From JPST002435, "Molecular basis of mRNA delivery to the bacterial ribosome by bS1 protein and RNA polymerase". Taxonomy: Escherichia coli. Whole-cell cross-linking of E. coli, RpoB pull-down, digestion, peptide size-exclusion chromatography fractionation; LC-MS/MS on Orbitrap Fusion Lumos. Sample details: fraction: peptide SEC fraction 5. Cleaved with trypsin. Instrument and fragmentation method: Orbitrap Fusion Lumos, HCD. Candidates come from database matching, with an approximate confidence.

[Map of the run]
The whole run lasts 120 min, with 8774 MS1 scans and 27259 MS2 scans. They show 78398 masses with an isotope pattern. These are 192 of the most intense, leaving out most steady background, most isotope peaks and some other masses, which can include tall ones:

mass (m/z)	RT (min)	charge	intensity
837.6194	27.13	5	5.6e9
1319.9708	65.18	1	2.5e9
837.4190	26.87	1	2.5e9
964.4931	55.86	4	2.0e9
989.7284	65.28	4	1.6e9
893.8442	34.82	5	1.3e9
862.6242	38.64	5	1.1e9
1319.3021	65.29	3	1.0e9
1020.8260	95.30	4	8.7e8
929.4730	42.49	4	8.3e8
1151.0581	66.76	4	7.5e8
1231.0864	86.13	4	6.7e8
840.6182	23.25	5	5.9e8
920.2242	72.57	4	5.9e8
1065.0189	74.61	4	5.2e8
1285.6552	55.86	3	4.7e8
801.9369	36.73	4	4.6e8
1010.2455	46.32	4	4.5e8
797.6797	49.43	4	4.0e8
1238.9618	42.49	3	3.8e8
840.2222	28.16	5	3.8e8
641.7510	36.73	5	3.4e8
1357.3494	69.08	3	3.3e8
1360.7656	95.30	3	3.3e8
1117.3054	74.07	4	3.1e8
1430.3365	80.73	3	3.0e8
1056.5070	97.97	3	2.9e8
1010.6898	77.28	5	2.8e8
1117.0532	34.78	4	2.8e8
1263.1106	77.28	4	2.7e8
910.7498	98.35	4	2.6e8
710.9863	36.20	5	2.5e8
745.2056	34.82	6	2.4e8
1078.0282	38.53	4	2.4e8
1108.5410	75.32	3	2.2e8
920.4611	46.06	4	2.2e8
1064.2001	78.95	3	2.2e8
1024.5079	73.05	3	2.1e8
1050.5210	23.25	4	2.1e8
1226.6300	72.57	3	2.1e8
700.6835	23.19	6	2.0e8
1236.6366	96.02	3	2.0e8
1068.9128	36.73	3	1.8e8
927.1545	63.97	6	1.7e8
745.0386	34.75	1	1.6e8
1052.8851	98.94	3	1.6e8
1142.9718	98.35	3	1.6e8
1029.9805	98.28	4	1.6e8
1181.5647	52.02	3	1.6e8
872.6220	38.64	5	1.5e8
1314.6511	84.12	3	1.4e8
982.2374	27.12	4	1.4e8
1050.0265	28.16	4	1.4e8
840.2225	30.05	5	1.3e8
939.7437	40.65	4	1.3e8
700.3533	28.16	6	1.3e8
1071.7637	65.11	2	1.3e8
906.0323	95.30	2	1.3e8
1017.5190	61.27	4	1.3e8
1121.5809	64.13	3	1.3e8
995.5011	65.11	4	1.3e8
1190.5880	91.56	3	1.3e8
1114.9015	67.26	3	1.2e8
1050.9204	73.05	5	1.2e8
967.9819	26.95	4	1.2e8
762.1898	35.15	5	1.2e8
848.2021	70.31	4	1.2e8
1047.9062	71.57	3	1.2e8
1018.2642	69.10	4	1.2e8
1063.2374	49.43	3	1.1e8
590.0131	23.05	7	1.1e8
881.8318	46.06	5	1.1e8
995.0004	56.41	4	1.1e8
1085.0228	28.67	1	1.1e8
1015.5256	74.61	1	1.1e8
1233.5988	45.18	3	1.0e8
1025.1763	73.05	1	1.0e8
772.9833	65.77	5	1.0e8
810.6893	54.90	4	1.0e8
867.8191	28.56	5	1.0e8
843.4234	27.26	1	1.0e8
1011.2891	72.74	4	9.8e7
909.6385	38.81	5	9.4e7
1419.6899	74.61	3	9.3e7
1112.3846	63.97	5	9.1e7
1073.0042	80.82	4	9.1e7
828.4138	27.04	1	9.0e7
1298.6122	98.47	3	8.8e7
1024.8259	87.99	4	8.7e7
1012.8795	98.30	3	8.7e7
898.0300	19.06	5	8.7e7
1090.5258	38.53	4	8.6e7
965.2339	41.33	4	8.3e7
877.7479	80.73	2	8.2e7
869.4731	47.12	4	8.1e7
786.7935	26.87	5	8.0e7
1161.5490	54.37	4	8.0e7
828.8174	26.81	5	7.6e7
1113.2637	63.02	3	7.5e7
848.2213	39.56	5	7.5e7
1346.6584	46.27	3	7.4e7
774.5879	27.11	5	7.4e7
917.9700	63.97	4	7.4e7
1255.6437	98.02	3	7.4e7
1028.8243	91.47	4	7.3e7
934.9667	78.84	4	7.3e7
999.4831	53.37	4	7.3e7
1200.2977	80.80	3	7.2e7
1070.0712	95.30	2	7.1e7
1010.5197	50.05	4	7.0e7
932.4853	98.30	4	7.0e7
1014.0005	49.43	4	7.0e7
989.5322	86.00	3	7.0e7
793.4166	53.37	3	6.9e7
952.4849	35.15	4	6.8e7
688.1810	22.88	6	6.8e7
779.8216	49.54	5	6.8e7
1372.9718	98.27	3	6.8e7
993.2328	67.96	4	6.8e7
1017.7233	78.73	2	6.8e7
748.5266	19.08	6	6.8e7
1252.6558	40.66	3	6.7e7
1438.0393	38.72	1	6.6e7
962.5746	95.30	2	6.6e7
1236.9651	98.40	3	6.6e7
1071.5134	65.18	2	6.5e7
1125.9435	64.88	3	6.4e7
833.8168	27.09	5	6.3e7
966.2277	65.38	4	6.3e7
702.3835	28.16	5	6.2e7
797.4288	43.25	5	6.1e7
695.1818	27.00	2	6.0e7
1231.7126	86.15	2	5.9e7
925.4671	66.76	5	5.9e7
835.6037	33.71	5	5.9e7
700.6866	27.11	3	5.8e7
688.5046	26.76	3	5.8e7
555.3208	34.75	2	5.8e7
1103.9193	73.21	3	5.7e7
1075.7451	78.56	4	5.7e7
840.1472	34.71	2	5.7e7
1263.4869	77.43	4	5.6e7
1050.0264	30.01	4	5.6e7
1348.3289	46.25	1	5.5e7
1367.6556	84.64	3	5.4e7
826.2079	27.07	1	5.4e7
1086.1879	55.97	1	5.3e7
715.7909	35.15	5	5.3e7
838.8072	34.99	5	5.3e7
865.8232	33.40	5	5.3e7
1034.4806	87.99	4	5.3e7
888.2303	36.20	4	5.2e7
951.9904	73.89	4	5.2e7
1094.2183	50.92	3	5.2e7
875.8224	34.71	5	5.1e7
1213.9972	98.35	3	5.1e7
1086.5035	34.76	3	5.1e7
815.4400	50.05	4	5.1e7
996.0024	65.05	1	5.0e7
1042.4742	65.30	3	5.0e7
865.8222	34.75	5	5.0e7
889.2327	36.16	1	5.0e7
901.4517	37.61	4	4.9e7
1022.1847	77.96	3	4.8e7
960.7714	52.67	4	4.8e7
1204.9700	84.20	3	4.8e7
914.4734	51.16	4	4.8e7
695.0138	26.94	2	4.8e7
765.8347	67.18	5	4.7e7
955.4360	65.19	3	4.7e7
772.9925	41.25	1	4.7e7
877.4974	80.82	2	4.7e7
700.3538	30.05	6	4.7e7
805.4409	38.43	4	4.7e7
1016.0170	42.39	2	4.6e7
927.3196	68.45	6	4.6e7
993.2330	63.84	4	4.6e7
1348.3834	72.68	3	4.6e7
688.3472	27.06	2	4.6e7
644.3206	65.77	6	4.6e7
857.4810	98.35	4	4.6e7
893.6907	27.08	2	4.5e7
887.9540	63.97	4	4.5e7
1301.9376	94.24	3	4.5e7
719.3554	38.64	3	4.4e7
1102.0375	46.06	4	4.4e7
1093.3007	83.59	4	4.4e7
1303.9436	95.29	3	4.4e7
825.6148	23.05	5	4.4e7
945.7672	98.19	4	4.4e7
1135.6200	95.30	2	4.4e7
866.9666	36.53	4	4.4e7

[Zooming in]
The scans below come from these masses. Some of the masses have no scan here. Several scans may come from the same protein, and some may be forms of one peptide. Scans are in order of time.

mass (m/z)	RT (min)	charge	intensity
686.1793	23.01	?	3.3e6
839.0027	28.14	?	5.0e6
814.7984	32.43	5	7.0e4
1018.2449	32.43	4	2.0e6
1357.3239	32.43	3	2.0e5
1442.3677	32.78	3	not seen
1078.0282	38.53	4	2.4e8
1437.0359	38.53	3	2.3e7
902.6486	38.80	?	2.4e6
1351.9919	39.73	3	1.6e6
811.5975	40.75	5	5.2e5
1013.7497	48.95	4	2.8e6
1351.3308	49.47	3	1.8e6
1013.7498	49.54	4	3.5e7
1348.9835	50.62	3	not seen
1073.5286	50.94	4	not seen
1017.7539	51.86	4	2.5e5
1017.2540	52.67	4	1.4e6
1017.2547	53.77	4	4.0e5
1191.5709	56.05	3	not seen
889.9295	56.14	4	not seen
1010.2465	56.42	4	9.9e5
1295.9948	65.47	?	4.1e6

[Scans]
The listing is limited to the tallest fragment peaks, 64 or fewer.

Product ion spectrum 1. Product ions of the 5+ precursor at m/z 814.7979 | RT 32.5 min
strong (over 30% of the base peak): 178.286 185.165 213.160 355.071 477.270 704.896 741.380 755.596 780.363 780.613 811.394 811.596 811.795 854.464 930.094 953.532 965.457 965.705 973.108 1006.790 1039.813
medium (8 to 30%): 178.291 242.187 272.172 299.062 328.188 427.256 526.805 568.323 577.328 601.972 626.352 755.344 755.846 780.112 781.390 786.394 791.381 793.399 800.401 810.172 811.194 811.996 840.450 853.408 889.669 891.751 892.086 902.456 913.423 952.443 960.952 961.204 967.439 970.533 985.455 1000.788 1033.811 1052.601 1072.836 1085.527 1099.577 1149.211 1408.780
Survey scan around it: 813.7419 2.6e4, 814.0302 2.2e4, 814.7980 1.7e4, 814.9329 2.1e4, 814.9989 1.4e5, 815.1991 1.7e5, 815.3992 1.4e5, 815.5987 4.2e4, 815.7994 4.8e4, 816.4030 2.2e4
Best match: LVDVAQDLVVTEDDC[Carbamidomethyl]GTHEGIM[Oxidation]M[Oxidation]TPVIEGGDVKEPLR
Reliability: 90%
Source protein: DNA-directed RNA polymerase subunit beta' (rpoC, P0A8T8)
Fragment annotation: a2 185.165, b2 213.160, b3 328.188, b4 427.256, y16+++ 601.972, b6 626.352, y13++ 704.896, b7 741.380, parent-H2O^5 811.194, parent-NH3^5 811.394, parent-NH3^5 isotope 811.596, parent-NH3^5 2nd isotope 811.795, parent-NH3^5 3rd isotope 811.996, y23+++ 853.408, b8 854.464, y24+++ 891.751, y24+++ isotope 892.086, y16++ 902.456, y25+++ 930.094, b9 953.532, y9 970.533, y26+++ 973.108, y27+++ 1006.790, y28+++ 1039.813, b10 1052.601, y29+++ 1072.836, y10 1099.577, y13 1408.780

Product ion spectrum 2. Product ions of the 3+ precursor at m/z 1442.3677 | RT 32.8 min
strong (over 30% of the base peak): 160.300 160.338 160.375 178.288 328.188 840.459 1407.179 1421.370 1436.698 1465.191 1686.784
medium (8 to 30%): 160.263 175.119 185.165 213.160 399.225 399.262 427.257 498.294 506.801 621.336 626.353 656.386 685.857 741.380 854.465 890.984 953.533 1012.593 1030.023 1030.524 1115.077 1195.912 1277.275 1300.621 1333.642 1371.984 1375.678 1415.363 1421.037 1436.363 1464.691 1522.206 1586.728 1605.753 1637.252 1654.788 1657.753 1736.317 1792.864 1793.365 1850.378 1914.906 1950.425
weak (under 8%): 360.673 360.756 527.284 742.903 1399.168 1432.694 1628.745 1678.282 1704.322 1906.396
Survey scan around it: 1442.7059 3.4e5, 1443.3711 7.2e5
Relative to scan 1, this peptide measures about 255.13 Da heavier. Recurring here: scan 1's b2, b3, b4, b6, b7, b8 and b9. Moved by the same mass, divided by the ion's charge: scan 1's y16++ to 1030.023 (y18++ here).
Best match: LVDVAQDLVVTEDDC[Carbamidomethyl]GTHEGIMM[Oxidation]TPVIEGGDVKEPLRDR
Reliability: 50%
Lower-ranked matches: LVDVAQDLVVTEDDC[Carbamidomethyl]GTHEGIM[Oxidation]MTPVIEGGDVKEPLRDR, probability 50%
Too few site-determining ions to place the modification firmly.
Source protein: DNA-directed RNA polymerase subunit beta' (rpoC, P0A8T8)
Fragment annotation for the first candidate: y1 175.119, a2 185.165, b2 213.160, b3 328.188, internal-VIEG 399.225, a4 399.262, b4 427.257, b5 498.294, y8++ 506.801, y11++ 621.336, b6 626.353, y5 656.386, y12++ 685.857, b7 741.380, y15++ 840.459, b8 854.465, y16++ 890.984, b9 953.533, y8 1012.593, y18++ 1030.023, y18++ isotope 1030.524, y20++ 1115.077, y25++ 1407.179, parent-CH4SO+++ 1421.037, parent-CH4SO+++ isotope 1421.370, y26-CH4SO++ 1432.694, parent-H2O+++ 1436.363, parent-NH3+++ 1436.698, y26++ 1464.691, y26++ isotope 1465.191, y27++ 1522.206, y28++ 1586.728, y29-NH3++ 1628.745, y29++ 1637.252, y30-CH4SO++ 1654.788, y30-NH3++ 1678.282, y30++ 1686.784, y31-CH4SO++ 1704.322, y31++ 1736.317, y32++ 1792.864, y32++ isotope 1793.365, y33++ 1850.378

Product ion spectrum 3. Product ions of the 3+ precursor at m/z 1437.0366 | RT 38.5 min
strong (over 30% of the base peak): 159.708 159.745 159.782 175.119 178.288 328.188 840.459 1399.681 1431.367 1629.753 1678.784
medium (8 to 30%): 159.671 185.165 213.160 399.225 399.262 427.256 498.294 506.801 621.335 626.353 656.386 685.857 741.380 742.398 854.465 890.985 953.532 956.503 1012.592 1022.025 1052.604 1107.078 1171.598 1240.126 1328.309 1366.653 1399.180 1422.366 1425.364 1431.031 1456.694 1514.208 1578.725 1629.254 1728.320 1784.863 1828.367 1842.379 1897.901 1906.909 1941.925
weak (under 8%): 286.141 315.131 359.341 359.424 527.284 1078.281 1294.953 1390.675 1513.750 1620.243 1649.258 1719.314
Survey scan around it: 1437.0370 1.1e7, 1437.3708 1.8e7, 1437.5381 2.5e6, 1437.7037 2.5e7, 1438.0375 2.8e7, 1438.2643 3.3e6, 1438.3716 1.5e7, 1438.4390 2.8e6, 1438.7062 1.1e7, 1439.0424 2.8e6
Compared with scan 1, the neutral mass is about 239.13 Da heavier. Recurring here: that scan's b2, b3, b4, b6, b7, b8, b9 and b10. Moved by the same mass, divided by the ion's charge: that scan's y16++ to 1022.025 (y18++ here).
Best match: LVDVAQDLVVTEDDC[Carbamidomethyl]GTHEGIMMTPVIEGGDVKEPLRDR
Reliability: 99%
Source protein: DNA-directed RNA polymerase subunit beta' (rpoC, P0A8T8)
Fragment annotation: y1 175.119, a2 185.165, b2 213.160, internal-DVA 286.141, internal-AQD 315.131, b3 328.188, internal-VIEG 399.225, a4 399.262, b4 427.256, b5 498.294, y8++ 506.801, y11++ 621.335, b6 626.353, y5 656.386, y12++ 685.857, b7 741.380, y13++ 742.398, y15++ 840.459, b8 854.465, y16++ 890.985, b9 953.532, y17++ 956.503, y8 1012.592, y18++ 1022.025, b10 1052.604, y20++ 1107.078, y21++ 1171.598, y22++ 1240.126, y25-NH3++ 1390.675, y25++ 1399.180, y25++ isotope 1399.681, parent-H2O+++ 1431.031, parent-NH3+++ 1431.367, y26++ 1456.694, y27++ 1514.208, y28++ 1578.725, y29-H2O++ 1620.243, y29++ 1629.254, y29++ isotope 1629.753, b31++ 1649.258, y30++ 1678.784, y31-H2O++ 1719.314, y31++ 1728.320, y32++ 1784.863, y33++ 1842.379, y34-NH3++ 1897.901, y35++ 1941.925

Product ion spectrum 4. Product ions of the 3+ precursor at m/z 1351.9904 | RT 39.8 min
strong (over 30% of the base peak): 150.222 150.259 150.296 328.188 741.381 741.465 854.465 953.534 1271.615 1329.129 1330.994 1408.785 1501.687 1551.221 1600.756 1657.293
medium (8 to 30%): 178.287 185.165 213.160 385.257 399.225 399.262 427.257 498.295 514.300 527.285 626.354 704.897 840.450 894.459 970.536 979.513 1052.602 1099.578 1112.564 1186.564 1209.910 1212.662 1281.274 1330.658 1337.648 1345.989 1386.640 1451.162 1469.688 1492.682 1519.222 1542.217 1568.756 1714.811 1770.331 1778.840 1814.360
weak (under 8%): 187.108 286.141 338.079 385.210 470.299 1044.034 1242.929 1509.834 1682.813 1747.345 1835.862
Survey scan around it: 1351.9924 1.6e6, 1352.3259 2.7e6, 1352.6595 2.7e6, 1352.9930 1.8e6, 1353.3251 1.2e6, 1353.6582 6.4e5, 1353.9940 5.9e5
Relative to scan 1, the neutral mass is about 16.00 Da lighter. Recurring here: that scan's b7, b8, b9, b10, y9, y10, y13 and y13++. Moved by the same mass, divided by the ion's charge: scan 1's y16++ to 894.459.
Best match: LVDVAQDLVVTEDDC[Carbamidomethyl]GTHEGIMM[Oxidation]TPVIEGGDVKEPLR
Reliability: 55%
Lower-ranked matches: LVDVAQDLVVTEDDC[Carbamidomethyl]GTHEGIM[Oxidation]MTPVIEGGDVKEPLR, probability 40%
Too few site-determining ions to place the modification firmly.
Source protein: DNA-directed RNA polymerase subunit beta' (rpoC, P0A8T8)
Fragment annotation for the first candidate: a2 185.165, b2 213.160, internal-DVA 286.141, b3 328.188, internal-VDVA 385.210, y3 385.257, internal-VIEG 399.225, a4 399.262, b4 427.257, a5 470.299, b5 498.295, y4 514.300, b6 626.354, y13++ 704.897, b7 741.381, y6 741.465, b8 854.465, y16++ 894.459, b9 953.534, y9 970.536, y18++ 979.513, y19++ 1044.034, b10 1052.602, y10 1099.578, y20++ 1112.564, y11 1212.662, y34+++ 1242.929, y23++ 1271.615, y35+++ 1281.274, y24++ 1329.129, parent-CH4SO+++ 1330.658, parent-CH4SO+++ isotope 1330.994, parent-H2O+++ 1345.989, y25++ 1386.640, y13 1408.785, y26++ 1451.162, b27-NH3++ 1469.688, y27-H2O++ 1492.682, y27++ 1501.687, y14 1509.834, y28-CH4SO++ 1519.222, y28-H2O++ 1542.217, y28++ 1551.221, y29-CH4SO++ 1568.756, y29++ 1600.756, y30++ 1657.293, y31-CH4SO++ 1682.813, y31++ 1714.811, y32-NH3++ 1770.331, y32++ 1778.840, y33++ 1814.360

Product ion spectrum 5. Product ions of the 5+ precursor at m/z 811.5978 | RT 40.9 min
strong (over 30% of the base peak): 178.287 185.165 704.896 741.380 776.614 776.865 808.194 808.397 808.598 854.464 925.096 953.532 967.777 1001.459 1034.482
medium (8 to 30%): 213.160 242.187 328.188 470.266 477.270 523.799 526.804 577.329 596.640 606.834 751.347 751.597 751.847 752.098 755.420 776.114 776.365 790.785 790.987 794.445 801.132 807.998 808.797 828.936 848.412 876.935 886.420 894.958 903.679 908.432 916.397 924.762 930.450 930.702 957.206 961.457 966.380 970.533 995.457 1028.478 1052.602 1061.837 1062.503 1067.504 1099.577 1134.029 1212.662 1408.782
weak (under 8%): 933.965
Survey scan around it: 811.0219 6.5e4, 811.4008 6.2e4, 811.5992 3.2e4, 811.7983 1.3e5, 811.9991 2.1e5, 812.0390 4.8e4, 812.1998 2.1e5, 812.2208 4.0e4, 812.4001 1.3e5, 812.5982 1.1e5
Relative to scan 1, this peptide measures about 16.00 Da lighter. The peaks in common include that scan's b7, b8, b9, b10, y9, y10, y13 and y13++. Moved by the same mass, divided by the ion's charge: that scan's y16+++ to 596.640, y24+++ to 886.420, y25+++ to 924.762, y26+++ to 967.777, y27+++ to 1001.459.
Best match: LVDVAQDLVVTEDDC[Carbamidomethyl]GTHEGIMM[Oxidation]TPVIEGGDVKEPLR
Reliability: 80%
Lower-ranked matches: LVDVAQDLVVTEDDC[Carbamidomethyl]GTHEGIM[Oxidation]MTPVIEGGDVKEPLR, probability 10%
Too few site-determining ions to place the modification firmly.
Source protein: DNA-directed RNA polymerase subunit beta' (rpoC, P0A8T8)
Fragment annotation for the first candidate: a2 185.165, b2 213.160, b3 328.188, y13+++ 470.266, y16+++ 596.640, y11++ 606.834, y13++ 704.896, b7 741.380, y14++ 755.420, parent-H2O^5 807.998, parent-NH3^5 808.194, parent-NH3^5 isotope 808.397, parent-NH3^5 2nd isotope 808.598, parent-NH3^5 3rd isotope 808.797, y15++ 828.936, b8 854.464, y24+++ 886.420, y25+++ 924.762, y25+++ isotope 925.096, b9 953.532, y26+++ 967.777, y9 970.533, y27+++ 1001.459, y28+++ 1034.482, b10 1052.602, y29+++ 1067.504, y10 1099.577, b21++ 1134.029, y11 1212.662, y13 1408.782

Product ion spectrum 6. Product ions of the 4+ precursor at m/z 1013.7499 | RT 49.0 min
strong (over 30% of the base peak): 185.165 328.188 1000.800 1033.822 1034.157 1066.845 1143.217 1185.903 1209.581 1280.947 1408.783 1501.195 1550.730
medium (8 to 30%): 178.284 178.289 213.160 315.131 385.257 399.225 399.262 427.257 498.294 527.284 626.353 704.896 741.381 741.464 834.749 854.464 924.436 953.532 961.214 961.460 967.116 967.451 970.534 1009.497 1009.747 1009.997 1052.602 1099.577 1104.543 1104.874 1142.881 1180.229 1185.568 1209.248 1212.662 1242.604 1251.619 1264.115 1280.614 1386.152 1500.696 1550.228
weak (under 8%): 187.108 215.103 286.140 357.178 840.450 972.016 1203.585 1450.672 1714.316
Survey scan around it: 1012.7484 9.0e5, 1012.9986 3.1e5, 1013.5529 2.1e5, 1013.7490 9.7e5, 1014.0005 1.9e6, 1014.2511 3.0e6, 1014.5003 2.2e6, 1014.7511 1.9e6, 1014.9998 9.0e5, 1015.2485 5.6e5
Best match: no confident match

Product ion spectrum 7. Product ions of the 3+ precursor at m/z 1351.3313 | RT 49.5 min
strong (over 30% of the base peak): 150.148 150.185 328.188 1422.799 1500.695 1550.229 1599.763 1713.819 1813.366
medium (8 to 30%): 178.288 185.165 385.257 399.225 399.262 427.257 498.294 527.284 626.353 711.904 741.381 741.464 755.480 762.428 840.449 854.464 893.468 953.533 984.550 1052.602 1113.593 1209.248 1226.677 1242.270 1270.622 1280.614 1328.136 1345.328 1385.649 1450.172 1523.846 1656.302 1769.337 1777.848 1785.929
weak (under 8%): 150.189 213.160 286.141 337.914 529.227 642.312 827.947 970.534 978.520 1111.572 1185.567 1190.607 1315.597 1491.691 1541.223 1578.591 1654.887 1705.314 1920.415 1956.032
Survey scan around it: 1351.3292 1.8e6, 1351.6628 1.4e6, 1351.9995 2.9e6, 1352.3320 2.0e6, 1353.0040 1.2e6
Best match: LVDVAQDLVVTEDDC[Carbamidomethyl]GTHEGIMMTPVIEGGDVKE[Methyl]PLR
Reliability: 45%
Lower-ranked matches: LVDVAQDLVVTEDDC[Carbamidomethyl]GTHEGIMMTPVIE[Methyl]GGDVKEPLR, probability 25%; LVDVAQDLVVTEDDC[Carbamidomethyl]GTHEGIMMTPVIEGGD[Methyl]VKEPLR, probability 10%; LVDVAQDLVVTEDDC[Carbamidomethyl]GTHEGIMMTPVIEGGDVK[Methyl]EPLR, probability 10%
Too few site-determining ions to place the modification firmly.
Source protein: DNA-directed RNA polymerase subunit beta' (rpoC, P0A8T8)
Fragment annotation for the first candidate: a2 185.165, b2 213.160, internal-DVA 286.141, b3 328.188, y3 385.257, internal-VIEG 399.225, a4 399.262, b4 427.257, b5 498.294, b6 626.353, y13++ 711.904, b7 741.381, y6 755.480, y14++ 762.428, y15++ 827.947, b8 854.464, y16++ 893.468, b9 953.533, y18++ 978.520, y9 984.550, b10 1052.602, y20++ 1111.572, y10 1113.593, y22++ 1190.607, y11 1226.677, y34+++ 1242.270, y23++ 1270.622, y35+++ 1280.614, b24++ 1315.597, y24++ 1328.136, parent-H2O+++ 1345.328, y25++ 1385.649, y13 1422.799, y26++ 1450.172, y27-H2O++ 1491.691, y27++ 1500.695, y14 1523.846, y28-H2O++ 1541.223, y28++ 1550.229, y29++ 1599.763, y15 1654.887, y30++ 1656.302, y31-NH3++ 1705.314, y31++ 1713.819, y32-NH3++ 1769.337, y32++ 1777.848, y16 1785.929, y33++ 1813.366, y35++ 1920.415, y18 1956.032

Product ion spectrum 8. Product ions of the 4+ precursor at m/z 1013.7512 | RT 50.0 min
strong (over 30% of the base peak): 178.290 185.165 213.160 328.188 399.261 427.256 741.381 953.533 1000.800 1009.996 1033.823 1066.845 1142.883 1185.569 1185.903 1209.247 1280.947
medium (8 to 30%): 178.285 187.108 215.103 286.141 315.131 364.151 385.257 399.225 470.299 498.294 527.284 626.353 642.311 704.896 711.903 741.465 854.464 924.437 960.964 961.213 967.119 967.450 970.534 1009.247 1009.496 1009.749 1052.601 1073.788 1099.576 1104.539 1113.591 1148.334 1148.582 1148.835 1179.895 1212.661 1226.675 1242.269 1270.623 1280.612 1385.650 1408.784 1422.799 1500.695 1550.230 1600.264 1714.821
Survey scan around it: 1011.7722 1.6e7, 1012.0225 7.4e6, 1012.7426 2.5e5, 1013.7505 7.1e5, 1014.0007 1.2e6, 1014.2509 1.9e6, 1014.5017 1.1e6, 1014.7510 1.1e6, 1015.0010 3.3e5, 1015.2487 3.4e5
Best match: LVDVAQDLVVTEDDC[Carbamidomethyl]GTHE[Methyl]GIMMTPVIEGGDVKEPLR
Reliability: 45%
Lower-ranked matches: LVDVAQDLVVTEDDC[Carbamidomethyl]GTHEGIMMTPVIE[Methyl]GGDVKEPLR, probability 25%
Too few site-determining ions to place the modification firmly.
Source protein: DNA-directed RNA polymerase subunit beta' (rpoC, P0A8T8), if the peptide is right
Fragment annotation for the first candidate: a2 185.165, internal-VD-CO 187.108, b2 213.160, internal-VD 215.103, internal-DVA 286.141, internal-AQD 315.131, b3 328.188, y3 385.257, internal-VIEG 399.225, a4 399.261, b4 427.256, a5 470.299, b5 498.294, b6 626.353, y13++ 704.896, b7 741.381, y6 741.465, b8 854.464, b9 953.533, y26+++ 967.119, y26+++ isotope 967.450, y9 970.534, y27+++ 1000.800, parent-H2O++++ 1009.247, parent-NH3++++ 1009.496, parent-NH3++++ isotope 1009.749, parent-NH3++++ 2nd isotope 1009.996, y28+++ 1033.823, b10 1052.601, y29+++ 1066.845, y10 1099.576, y30+++ 1104.539, y31+++ 1142.883, y32+++ 1185.569, y32+++ isotope 1185.903, y33+++ 1209.247, y11 1212.661, y34+++ 1242.269, y23++ 1270.623, y35+++ 1280.612, y35+++ isotope 1280.947, y25++ 1385.650, y13 1408.784, y27++ 1500.695, y28++ 1550.230

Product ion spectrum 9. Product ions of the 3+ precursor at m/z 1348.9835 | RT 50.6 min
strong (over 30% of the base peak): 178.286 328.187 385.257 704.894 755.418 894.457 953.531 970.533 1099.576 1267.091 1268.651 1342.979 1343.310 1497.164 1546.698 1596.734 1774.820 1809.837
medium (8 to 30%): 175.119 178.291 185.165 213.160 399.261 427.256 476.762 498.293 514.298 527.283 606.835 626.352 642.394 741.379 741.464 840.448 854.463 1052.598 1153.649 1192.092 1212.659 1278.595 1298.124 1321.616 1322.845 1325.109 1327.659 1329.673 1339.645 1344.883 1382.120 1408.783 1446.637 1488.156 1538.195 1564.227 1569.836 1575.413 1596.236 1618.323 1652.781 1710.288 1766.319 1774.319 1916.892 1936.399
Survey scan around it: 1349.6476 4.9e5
Compared with scan 1, this peptide measures about 25.02 Da lighter. The peaks in common include that scan's b7, b8, b9, b10, y9, y10, y13 and y13++.
Best match: LVDVAQDLVVTEDDC[Trioxidation]GTHEGIMM[Oxidation]TPVIEGGDVKEPLR
Reliability: 50%
Lower-ranked matches: LVDVAQDLVVTEDDC[Trioxidation]GTHEGIM[Oxidation]MTPVIEGGDVKEPLR, probability 35%
Too few site-determining ions to place the modification firmly.
Source protein: DNA-directed RNA polymerase subunit beta' (rpoC, P0A8T8)
Fragment annotation for the first candidate: y1 175.119, a2 185.165, b2 213.160, b3 328.187, y3 385.257, a4 399.261, b4 427.256, y9-H2O++ 476.762, b5 498.293, y4 514.298, y11++ 606.835, b6 626.352, y5 642.394, y13++ 704.894, b7 741.379, y6 741.464, y14++ 755.418, b8 854.463, y16++ 894.457, b9 953.531, y9 970.533, b10 1052.598, y10 1099.576, b11 1153.649, y11 1212.659, y23++ 1267.091, parent-H2O+++ 1342.979, parent-NH3+++ 1343.310, y25++ 1382.120, y13 1408.783, y26++ 1446.637, y27-H2O++ 1488.156, y27++ 1497.164, b28++ 1538.195, y28++ 1546.698, y29-CH4SO++ 1564.227, y29++ 1596.236, y29++ isotope 1596.734, y30++ 1652.781, y31++ 1710.288, b33++ 1766.319, y32++ 1774.319, y32++ isotope 1774.820, y33++ 1809.837, y35++ 1916.892

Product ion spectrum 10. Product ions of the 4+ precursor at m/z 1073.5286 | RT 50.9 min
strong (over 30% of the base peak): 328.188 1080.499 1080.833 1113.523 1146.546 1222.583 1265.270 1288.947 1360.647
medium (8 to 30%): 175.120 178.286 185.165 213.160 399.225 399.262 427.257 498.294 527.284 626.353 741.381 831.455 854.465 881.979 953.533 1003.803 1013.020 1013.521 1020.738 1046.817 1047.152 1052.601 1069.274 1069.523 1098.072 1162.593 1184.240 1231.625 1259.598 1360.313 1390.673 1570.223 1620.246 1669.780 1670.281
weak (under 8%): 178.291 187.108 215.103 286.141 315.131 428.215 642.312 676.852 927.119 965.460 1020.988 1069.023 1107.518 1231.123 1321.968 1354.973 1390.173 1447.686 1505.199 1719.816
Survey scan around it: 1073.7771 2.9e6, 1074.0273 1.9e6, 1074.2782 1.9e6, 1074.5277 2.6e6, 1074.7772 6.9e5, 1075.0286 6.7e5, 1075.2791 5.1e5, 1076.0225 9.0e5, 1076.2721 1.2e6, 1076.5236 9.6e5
Best match: LVDVAQDLVVTEDDC[Carbamidomethyl]GTHEGIMMTPVIE[Dehydrated]GGDVKEPLRDR
Reliability: 25%
Lower-ranked matches: LVDVAQDLVVTEDDC[Carbamidomethyl]GTHEGIMMTPVIEGGDVKE[Dehydrated]PLRDR, probability 20%; LVDVAQDLVVTEDDC[Carbamidomethyl]GTHEGIMMTPVIEGGD[Dehydrated]VKEPLRDR, probability 20%; LVDVAQDLVVTEDDC[Carbamidomethyl]GTHEGIMMTPVIEGGDVKEPLRD[Dehydrated]R, probability 20%
Too few site-determining ions to place the modification firmly.
Source protein: DNA-directed RNA polymerase subunit beta' (rpoC, P0A8T8)
Fragment annotation for the first candidate: y1 175.120, a2 185.165, internal-VD-CO 187.108, b2 213.160, internal-VD 215.103, internal-DVA 286.141, internal-AQD 315.131, b3 328.188, a4 399.262, b4 427.257, internal-AQDL 428.215, b5 498.294, b6 626.353, y12++ 676.852, b7 741.381, y15++ 831.455, b8 854.465, y16++ 881.979, y25+++ 927.119, b9 953.533, y26+++ 965.460, y27+++ 1003.803, y18++ 1013.020, y18++ isotope 1013.521, y28+++ 1046.817, y28+++ isotope 1047.152, b10 1052.601, parent-H2O++++ 1069.023, parent-NH3++++ 1069.274, parent-NH3++++ isotope 1069.523, y29+++ 1080.499, y29+++ isotope 1080.833, y20++ 1098.072, y30+++ 1113.523, y31+++ 1146.546, y21++ 1162.593, y32+++ 1184.240, y33+++ 1222.583, y22++ 1231.123, y22++ isotope 1231.625, y34+++ 1265.270, y35+++ 1288.947, y36+++ 1321.968, y37+++ 1360.313, y37+++ isotope 1360.647, y25++ 1390.173, y25++ isotope 1390.673, y26++ 1447.686, y27++ 1505.199, y29++ 1620.246, y30++ 1669.780, y30++ isotope 1670.281

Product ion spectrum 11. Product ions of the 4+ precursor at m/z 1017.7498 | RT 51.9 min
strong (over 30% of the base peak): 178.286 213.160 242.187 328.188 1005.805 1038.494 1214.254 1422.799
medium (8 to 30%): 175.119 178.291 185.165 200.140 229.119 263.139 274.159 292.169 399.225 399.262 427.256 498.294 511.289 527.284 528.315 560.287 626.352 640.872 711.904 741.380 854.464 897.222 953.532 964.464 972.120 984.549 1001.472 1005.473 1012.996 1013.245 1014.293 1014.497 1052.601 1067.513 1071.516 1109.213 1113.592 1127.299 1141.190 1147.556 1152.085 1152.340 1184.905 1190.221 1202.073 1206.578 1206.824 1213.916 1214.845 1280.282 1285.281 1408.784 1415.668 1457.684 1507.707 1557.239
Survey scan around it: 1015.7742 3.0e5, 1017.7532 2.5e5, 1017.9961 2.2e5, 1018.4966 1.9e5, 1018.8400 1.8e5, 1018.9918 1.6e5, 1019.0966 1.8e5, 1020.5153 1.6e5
Best match: LVDVAQDLVVTEDDC[Carbamidomethyl]GTHEGIMM[Oxidation]TPVIEGGDVKE[Methyl]PLR
Reliability: 20%
Lower-ranked matches: LVDVAQDLVVTEDDC[Carbamidomethyl]GTHEGIM[Oxidation]MTPVIEGGDVKE[Methyl]PLR, probability 20%
Too few site-determining ions to place the modification firmly.
Source protein: DNA-directed RNA polymerase subunit beta' (rpoC, P0A8T8), if the peptide is right
Fragment annotation for the first candidate: y1 175.119, a2 185.165, b2 213.160, b3 328.188, internal-VIEG 399.225, a4 399.262, b4 427.256, b5 498.294, y4-NH3 511.289, y4 528.315, b6 626.352, y13++ 711.904, b7 741.380, b8 854.464, b9 953.532, y9 984.549, parent-H2O++++ 1013.245, b10 1052.601, y10 1113.592, y13 1422.799

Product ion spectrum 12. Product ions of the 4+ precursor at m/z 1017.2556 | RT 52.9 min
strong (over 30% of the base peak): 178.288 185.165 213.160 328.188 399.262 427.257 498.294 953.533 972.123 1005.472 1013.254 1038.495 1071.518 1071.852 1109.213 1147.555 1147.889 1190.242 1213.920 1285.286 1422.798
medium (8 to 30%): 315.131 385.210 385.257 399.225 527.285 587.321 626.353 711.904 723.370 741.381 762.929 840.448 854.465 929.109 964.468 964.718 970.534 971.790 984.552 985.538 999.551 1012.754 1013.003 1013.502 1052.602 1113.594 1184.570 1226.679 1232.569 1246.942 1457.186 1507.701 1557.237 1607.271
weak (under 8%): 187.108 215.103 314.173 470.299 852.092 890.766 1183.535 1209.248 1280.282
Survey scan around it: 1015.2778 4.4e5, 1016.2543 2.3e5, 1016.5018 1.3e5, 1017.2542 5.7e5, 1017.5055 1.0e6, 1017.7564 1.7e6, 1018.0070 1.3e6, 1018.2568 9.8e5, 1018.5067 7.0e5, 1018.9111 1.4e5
Best match: unidentified

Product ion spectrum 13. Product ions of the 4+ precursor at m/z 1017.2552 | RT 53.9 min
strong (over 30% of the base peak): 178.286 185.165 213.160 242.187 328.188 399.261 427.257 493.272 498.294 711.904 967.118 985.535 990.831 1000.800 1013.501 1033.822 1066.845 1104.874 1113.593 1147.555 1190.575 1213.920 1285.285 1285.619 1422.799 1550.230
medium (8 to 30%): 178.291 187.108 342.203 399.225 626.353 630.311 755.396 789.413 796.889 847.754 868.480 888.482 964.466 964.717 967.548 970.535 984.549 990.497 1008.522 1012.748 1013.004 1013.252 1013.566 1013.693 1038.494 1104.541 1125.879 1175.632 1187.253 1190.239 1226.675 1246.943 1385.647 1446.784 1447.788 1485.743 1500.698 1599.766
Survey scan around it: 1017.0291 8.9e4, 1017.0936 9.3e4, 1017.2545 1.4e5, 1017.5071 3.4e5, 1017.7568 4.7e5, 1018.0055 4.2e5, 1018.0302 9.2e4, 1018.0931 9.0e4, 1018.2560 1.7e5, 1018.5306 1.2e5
Best match: unknown

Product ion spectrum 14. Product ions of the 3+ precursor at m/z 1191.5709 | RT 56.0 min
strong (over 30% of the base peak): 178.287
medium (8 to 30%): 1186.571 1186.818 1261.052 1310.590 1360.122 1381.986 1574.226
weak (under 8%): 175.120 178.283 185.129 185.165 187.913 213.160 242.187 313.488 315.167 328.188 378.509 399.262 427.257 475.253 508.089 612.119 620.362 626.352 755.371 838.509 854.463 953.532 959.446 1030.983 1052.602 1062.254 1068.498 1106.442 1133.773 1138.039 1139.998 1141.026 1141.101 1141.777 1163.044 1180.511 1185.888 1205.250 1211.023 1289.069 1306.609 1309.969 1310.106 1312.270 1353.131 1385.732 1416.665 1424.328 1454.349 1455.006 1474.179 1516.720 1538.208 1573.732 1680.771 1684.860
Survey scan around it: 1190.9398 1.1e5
Best match: LVDVAQDLVVTEDDC[Carbamidomethyl]GTHE[Methyl]GIMM[Oxidation]TPVIEGGDVK
Reliability: 15%
Lower-ranked matches: LVDVAQDLVVTEDDC[Carbamidomethyl]GTHE[Methyl]GIM[Oxidation]MTPVIEGGDVK, probability 10%; LVDVAQDLVVTEDDC[Carbamidomethyl]GTHEGIM[Oxidation]MTPVIE[Methyl]GGDVK, probability 10%
Too few site-determining ions to place the modification firmly.
Source protein: DNA-directed RNA polymerase subunit beta' (rpoC, P0A8T8), if the peptide is right
Fragment annotation for the first candidate: a2 185.165, b2 213.160, b3 328.188, a4 399.262, b4 427.257, y5 475.253, b6 626.352, b8 854.463, b9 953.532, y19++ 1030.983, b10 1052.602, parent-NH3+++ 1185.888, y23++ 1261.052, y24++ 1310.590, y25++ 1360.122, y26++ 1416.665, y27++ 1474.179, y28++ 1538.208, y29++ 1573.732, y29++ isotope 1574.226, y31++ 1680.771

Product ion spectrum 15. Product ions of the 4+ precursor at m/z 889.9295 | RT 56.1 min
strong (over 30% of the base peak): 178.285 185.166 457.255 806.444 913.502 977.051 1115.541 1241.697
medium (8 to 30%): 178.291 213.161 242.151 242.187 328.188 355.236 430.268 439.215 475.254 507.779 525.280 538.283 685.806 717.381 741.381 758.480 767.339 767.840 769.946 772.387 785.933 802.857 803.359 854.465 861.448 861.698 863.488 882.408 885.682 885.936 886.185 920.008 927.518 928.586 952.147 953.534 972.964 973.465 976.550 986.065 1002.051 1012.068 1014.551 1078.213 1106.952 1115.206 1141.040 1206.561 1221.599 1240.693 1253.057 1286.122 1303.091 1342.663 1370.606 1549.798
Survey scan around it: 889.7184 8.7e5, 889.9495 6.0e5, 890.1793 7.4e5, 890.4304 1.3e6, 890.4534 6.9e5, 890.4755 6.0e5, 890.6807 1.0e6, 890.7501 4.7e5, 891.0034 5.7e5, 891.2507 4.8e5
Best match: not identified

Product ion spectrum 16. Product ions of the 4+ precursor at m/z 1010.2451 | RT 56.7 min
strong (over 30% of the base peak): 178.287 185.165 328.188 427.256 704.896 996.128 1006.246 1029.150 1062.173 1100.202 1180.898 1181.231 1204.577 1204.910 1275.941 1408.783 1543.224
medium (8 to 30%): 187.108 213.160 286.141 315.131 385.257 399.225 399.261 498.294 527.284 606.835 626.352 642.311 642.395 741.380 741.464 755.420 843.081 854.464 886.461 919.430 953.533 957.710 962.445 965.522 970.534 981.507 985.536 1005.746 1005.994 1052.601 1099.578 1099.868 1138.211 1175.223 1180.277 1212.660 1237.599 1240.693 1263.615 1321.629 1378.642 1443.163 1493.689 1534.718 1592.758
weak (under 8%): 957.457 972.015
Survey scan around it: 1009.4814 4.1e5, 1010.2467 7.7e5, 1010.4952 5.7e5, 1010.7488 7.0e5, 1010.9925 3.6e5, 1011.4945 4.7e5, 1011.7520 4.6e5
Against scan 1, this peptide measures about 32.00 Da lighter. Recurring here: that scan's b7, b8, b9, b10, y9, y10, y13 and y13++. Shifted by that mass, divided by the ion's charge: that scan's y16++ to 886.461, y25+++ to 919.430, y26+++ to 962.445, y27+++ to 996.128, y28+++ to 1029.150.
Best match: LVDVAQDLVVTEDDC[Carbamidomethyl]GTHEGIMMTPVIEGGDVKEPLR
Reliability: 99%
Source protein: DNA-directed RNA polymerase subunit beta' (rpoC, P0A8T8)
Fragment annotation: a2 185.165, b2 213.160, internal-DVA 286.141, internal-AQD 315.131, b3 328.188, y3 385.257, internal-VIEG 399.225, a4 399.261, b4 427.256, b5 498.294, y11++ 606.835, b6 626.352, y5 642.395, y13++ 704.896, b7 741.380, y6 741.464, y14++ 755.420, b8 854.464, y16++ 886.461, y25+++ 919.430, b9 953.533, y26+++ 962.445, y9 970.534, y27+++ 996.128, parent-H2O++++ 1005.746, parent-NH3++++ 1005.994, parent-NH3++++ isotope 1006.246, y28+++ 1029.150, b10 1052.601, y29+++ 1062.173, y10 1099.578, y30+++ 1099.868, y30+++ isotope 1100.202, y31+++ 1138.211, y32+++ 1180.898, y32+++ isotope 1181.231, y33+++ 1204.577, y33+++ isotope 1204.910, y11 1212.660, y34+++ 1237.599, y23++ 1263.615, y35+++ 1275.941, y25++ 1378.642, y13 1408.783, y26++ 1443.163, y27++ 1493.689, b28++ 1534.718, y28++ 1543.224, y29++ 1592.758

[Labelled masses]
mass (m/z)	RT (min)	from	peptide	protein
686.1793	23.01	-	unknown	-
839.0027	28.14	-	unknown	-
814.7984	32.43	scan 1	LVDVAQDLVVTEDDC[Carbamidomethyl]GTHEGIM[Oxidation]M[Oxidation]TPVIEGGDVKEPLR	rpoC
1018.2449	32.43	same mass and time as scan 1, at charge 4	LVDVAQDLVVTEDDC[Carbamidomethyl]GTHEGIM[Oxidation]M[Oxidation]TPVIEGGDVKEPLR	rpoC
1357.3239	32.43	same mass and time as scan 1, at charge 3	LVDVAQDLVVTEDDC[Carbamidomethyl]GTHEGIM[Oxidation]M[Oxidation]TPVIEGGDVKEPLR	rpoC
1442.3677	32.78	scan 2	LVDVAQDLVVTEDDC[Carbamidomethyl]GTHEGIMM[Oxidation]TPVIEGGDVKEPLRDR (site uncertain)	rpoC
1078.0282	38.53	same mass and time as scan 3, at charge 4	LVDVAQDLVVTEDDC[Carbamidomethyl]GTHEGIMMTPVIEGGDVKEPLRDR	rpoC
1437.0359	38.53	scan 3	LVDVAQDLVVTEDDC[Carbamidomethyl]GTHEGIMMTPVIEGGDVKEPLRDR	rpoC
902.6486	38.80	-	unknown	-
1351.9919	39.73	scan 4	LVDVAQDLVVTEDDC[Carbamidomethyl]GTHEGIMM[Oxidation]TPVIEGGDVKEPLR (site uncertain)	rpoC
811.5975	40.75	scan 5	LVDVAQDLVVTEDDC[Carbamidomethyl]GTHEGIMM[Oxidation]TPVIEGGDVKEPLR (site uncertain)	rpoC
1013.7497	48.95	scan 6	unknown	-
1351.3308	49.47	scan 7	LVDVAQDLVVTEDDC[Carbamidomethyl]GTHEGIMMTPVIEGGDVKE[Methyl]PLR (site uncertain)	rpoC
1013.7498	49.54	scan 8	LVDVAQDLVVTEDDC[Carbamidomethyl]GTHE[Methyl]GIMMTPVIEGGDVKEPLR (only a guess)	rpoC, if the peptide is right
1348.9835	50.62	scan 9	LVDVAQDLVVTEDDC[Trioxidation]GTHEGIMM[Oxidation]TPVIEGGDVKEPLR (site uncertain)	rpoC
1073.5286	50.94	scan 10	LVDVAQDLVVTEDDC[Carbamidomethyl]GTHEGIMMTPVIE[Dehydrated]GGDVKEPLRDR (site uncertain)	rpoC
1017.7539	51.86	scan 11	LVDVAQDLVVTEDDC[Carbamidomethyl]GTHEGIMM[Oxidation]TPVIEGGDVKE[Methyl]PLR (only a guess)	rpoC, if the peptide is right
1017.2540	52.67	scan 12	unknown	-
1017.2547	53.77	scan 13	unknown	-
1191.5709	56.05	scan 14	LVDVAQDLVVTEDDC[Carbamidomethyl]GTHE[Methyl]GIMM[Oxidation]TPVIEGGDVK (only a guess)	rpoC, if the peptide is right
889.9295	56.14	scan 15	unknown	-
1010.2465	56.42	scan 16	LVDVAQDLVVTEDDC[Carbamidomethyl]GTHEGIMMTPVIEGGDVKEPLR	rpoC
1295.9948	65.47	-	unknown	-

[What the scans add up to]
- Scans 1, 2, 3, 4, 5, 7, 9, 10 and 16: 2 peptides of DNA-directed RNA polymerase subunit beta' (rpoC, P0A8T8). These scans cover residues 800-838 of its 1407 residues. Scans 8, 11 and 14 may belong here too.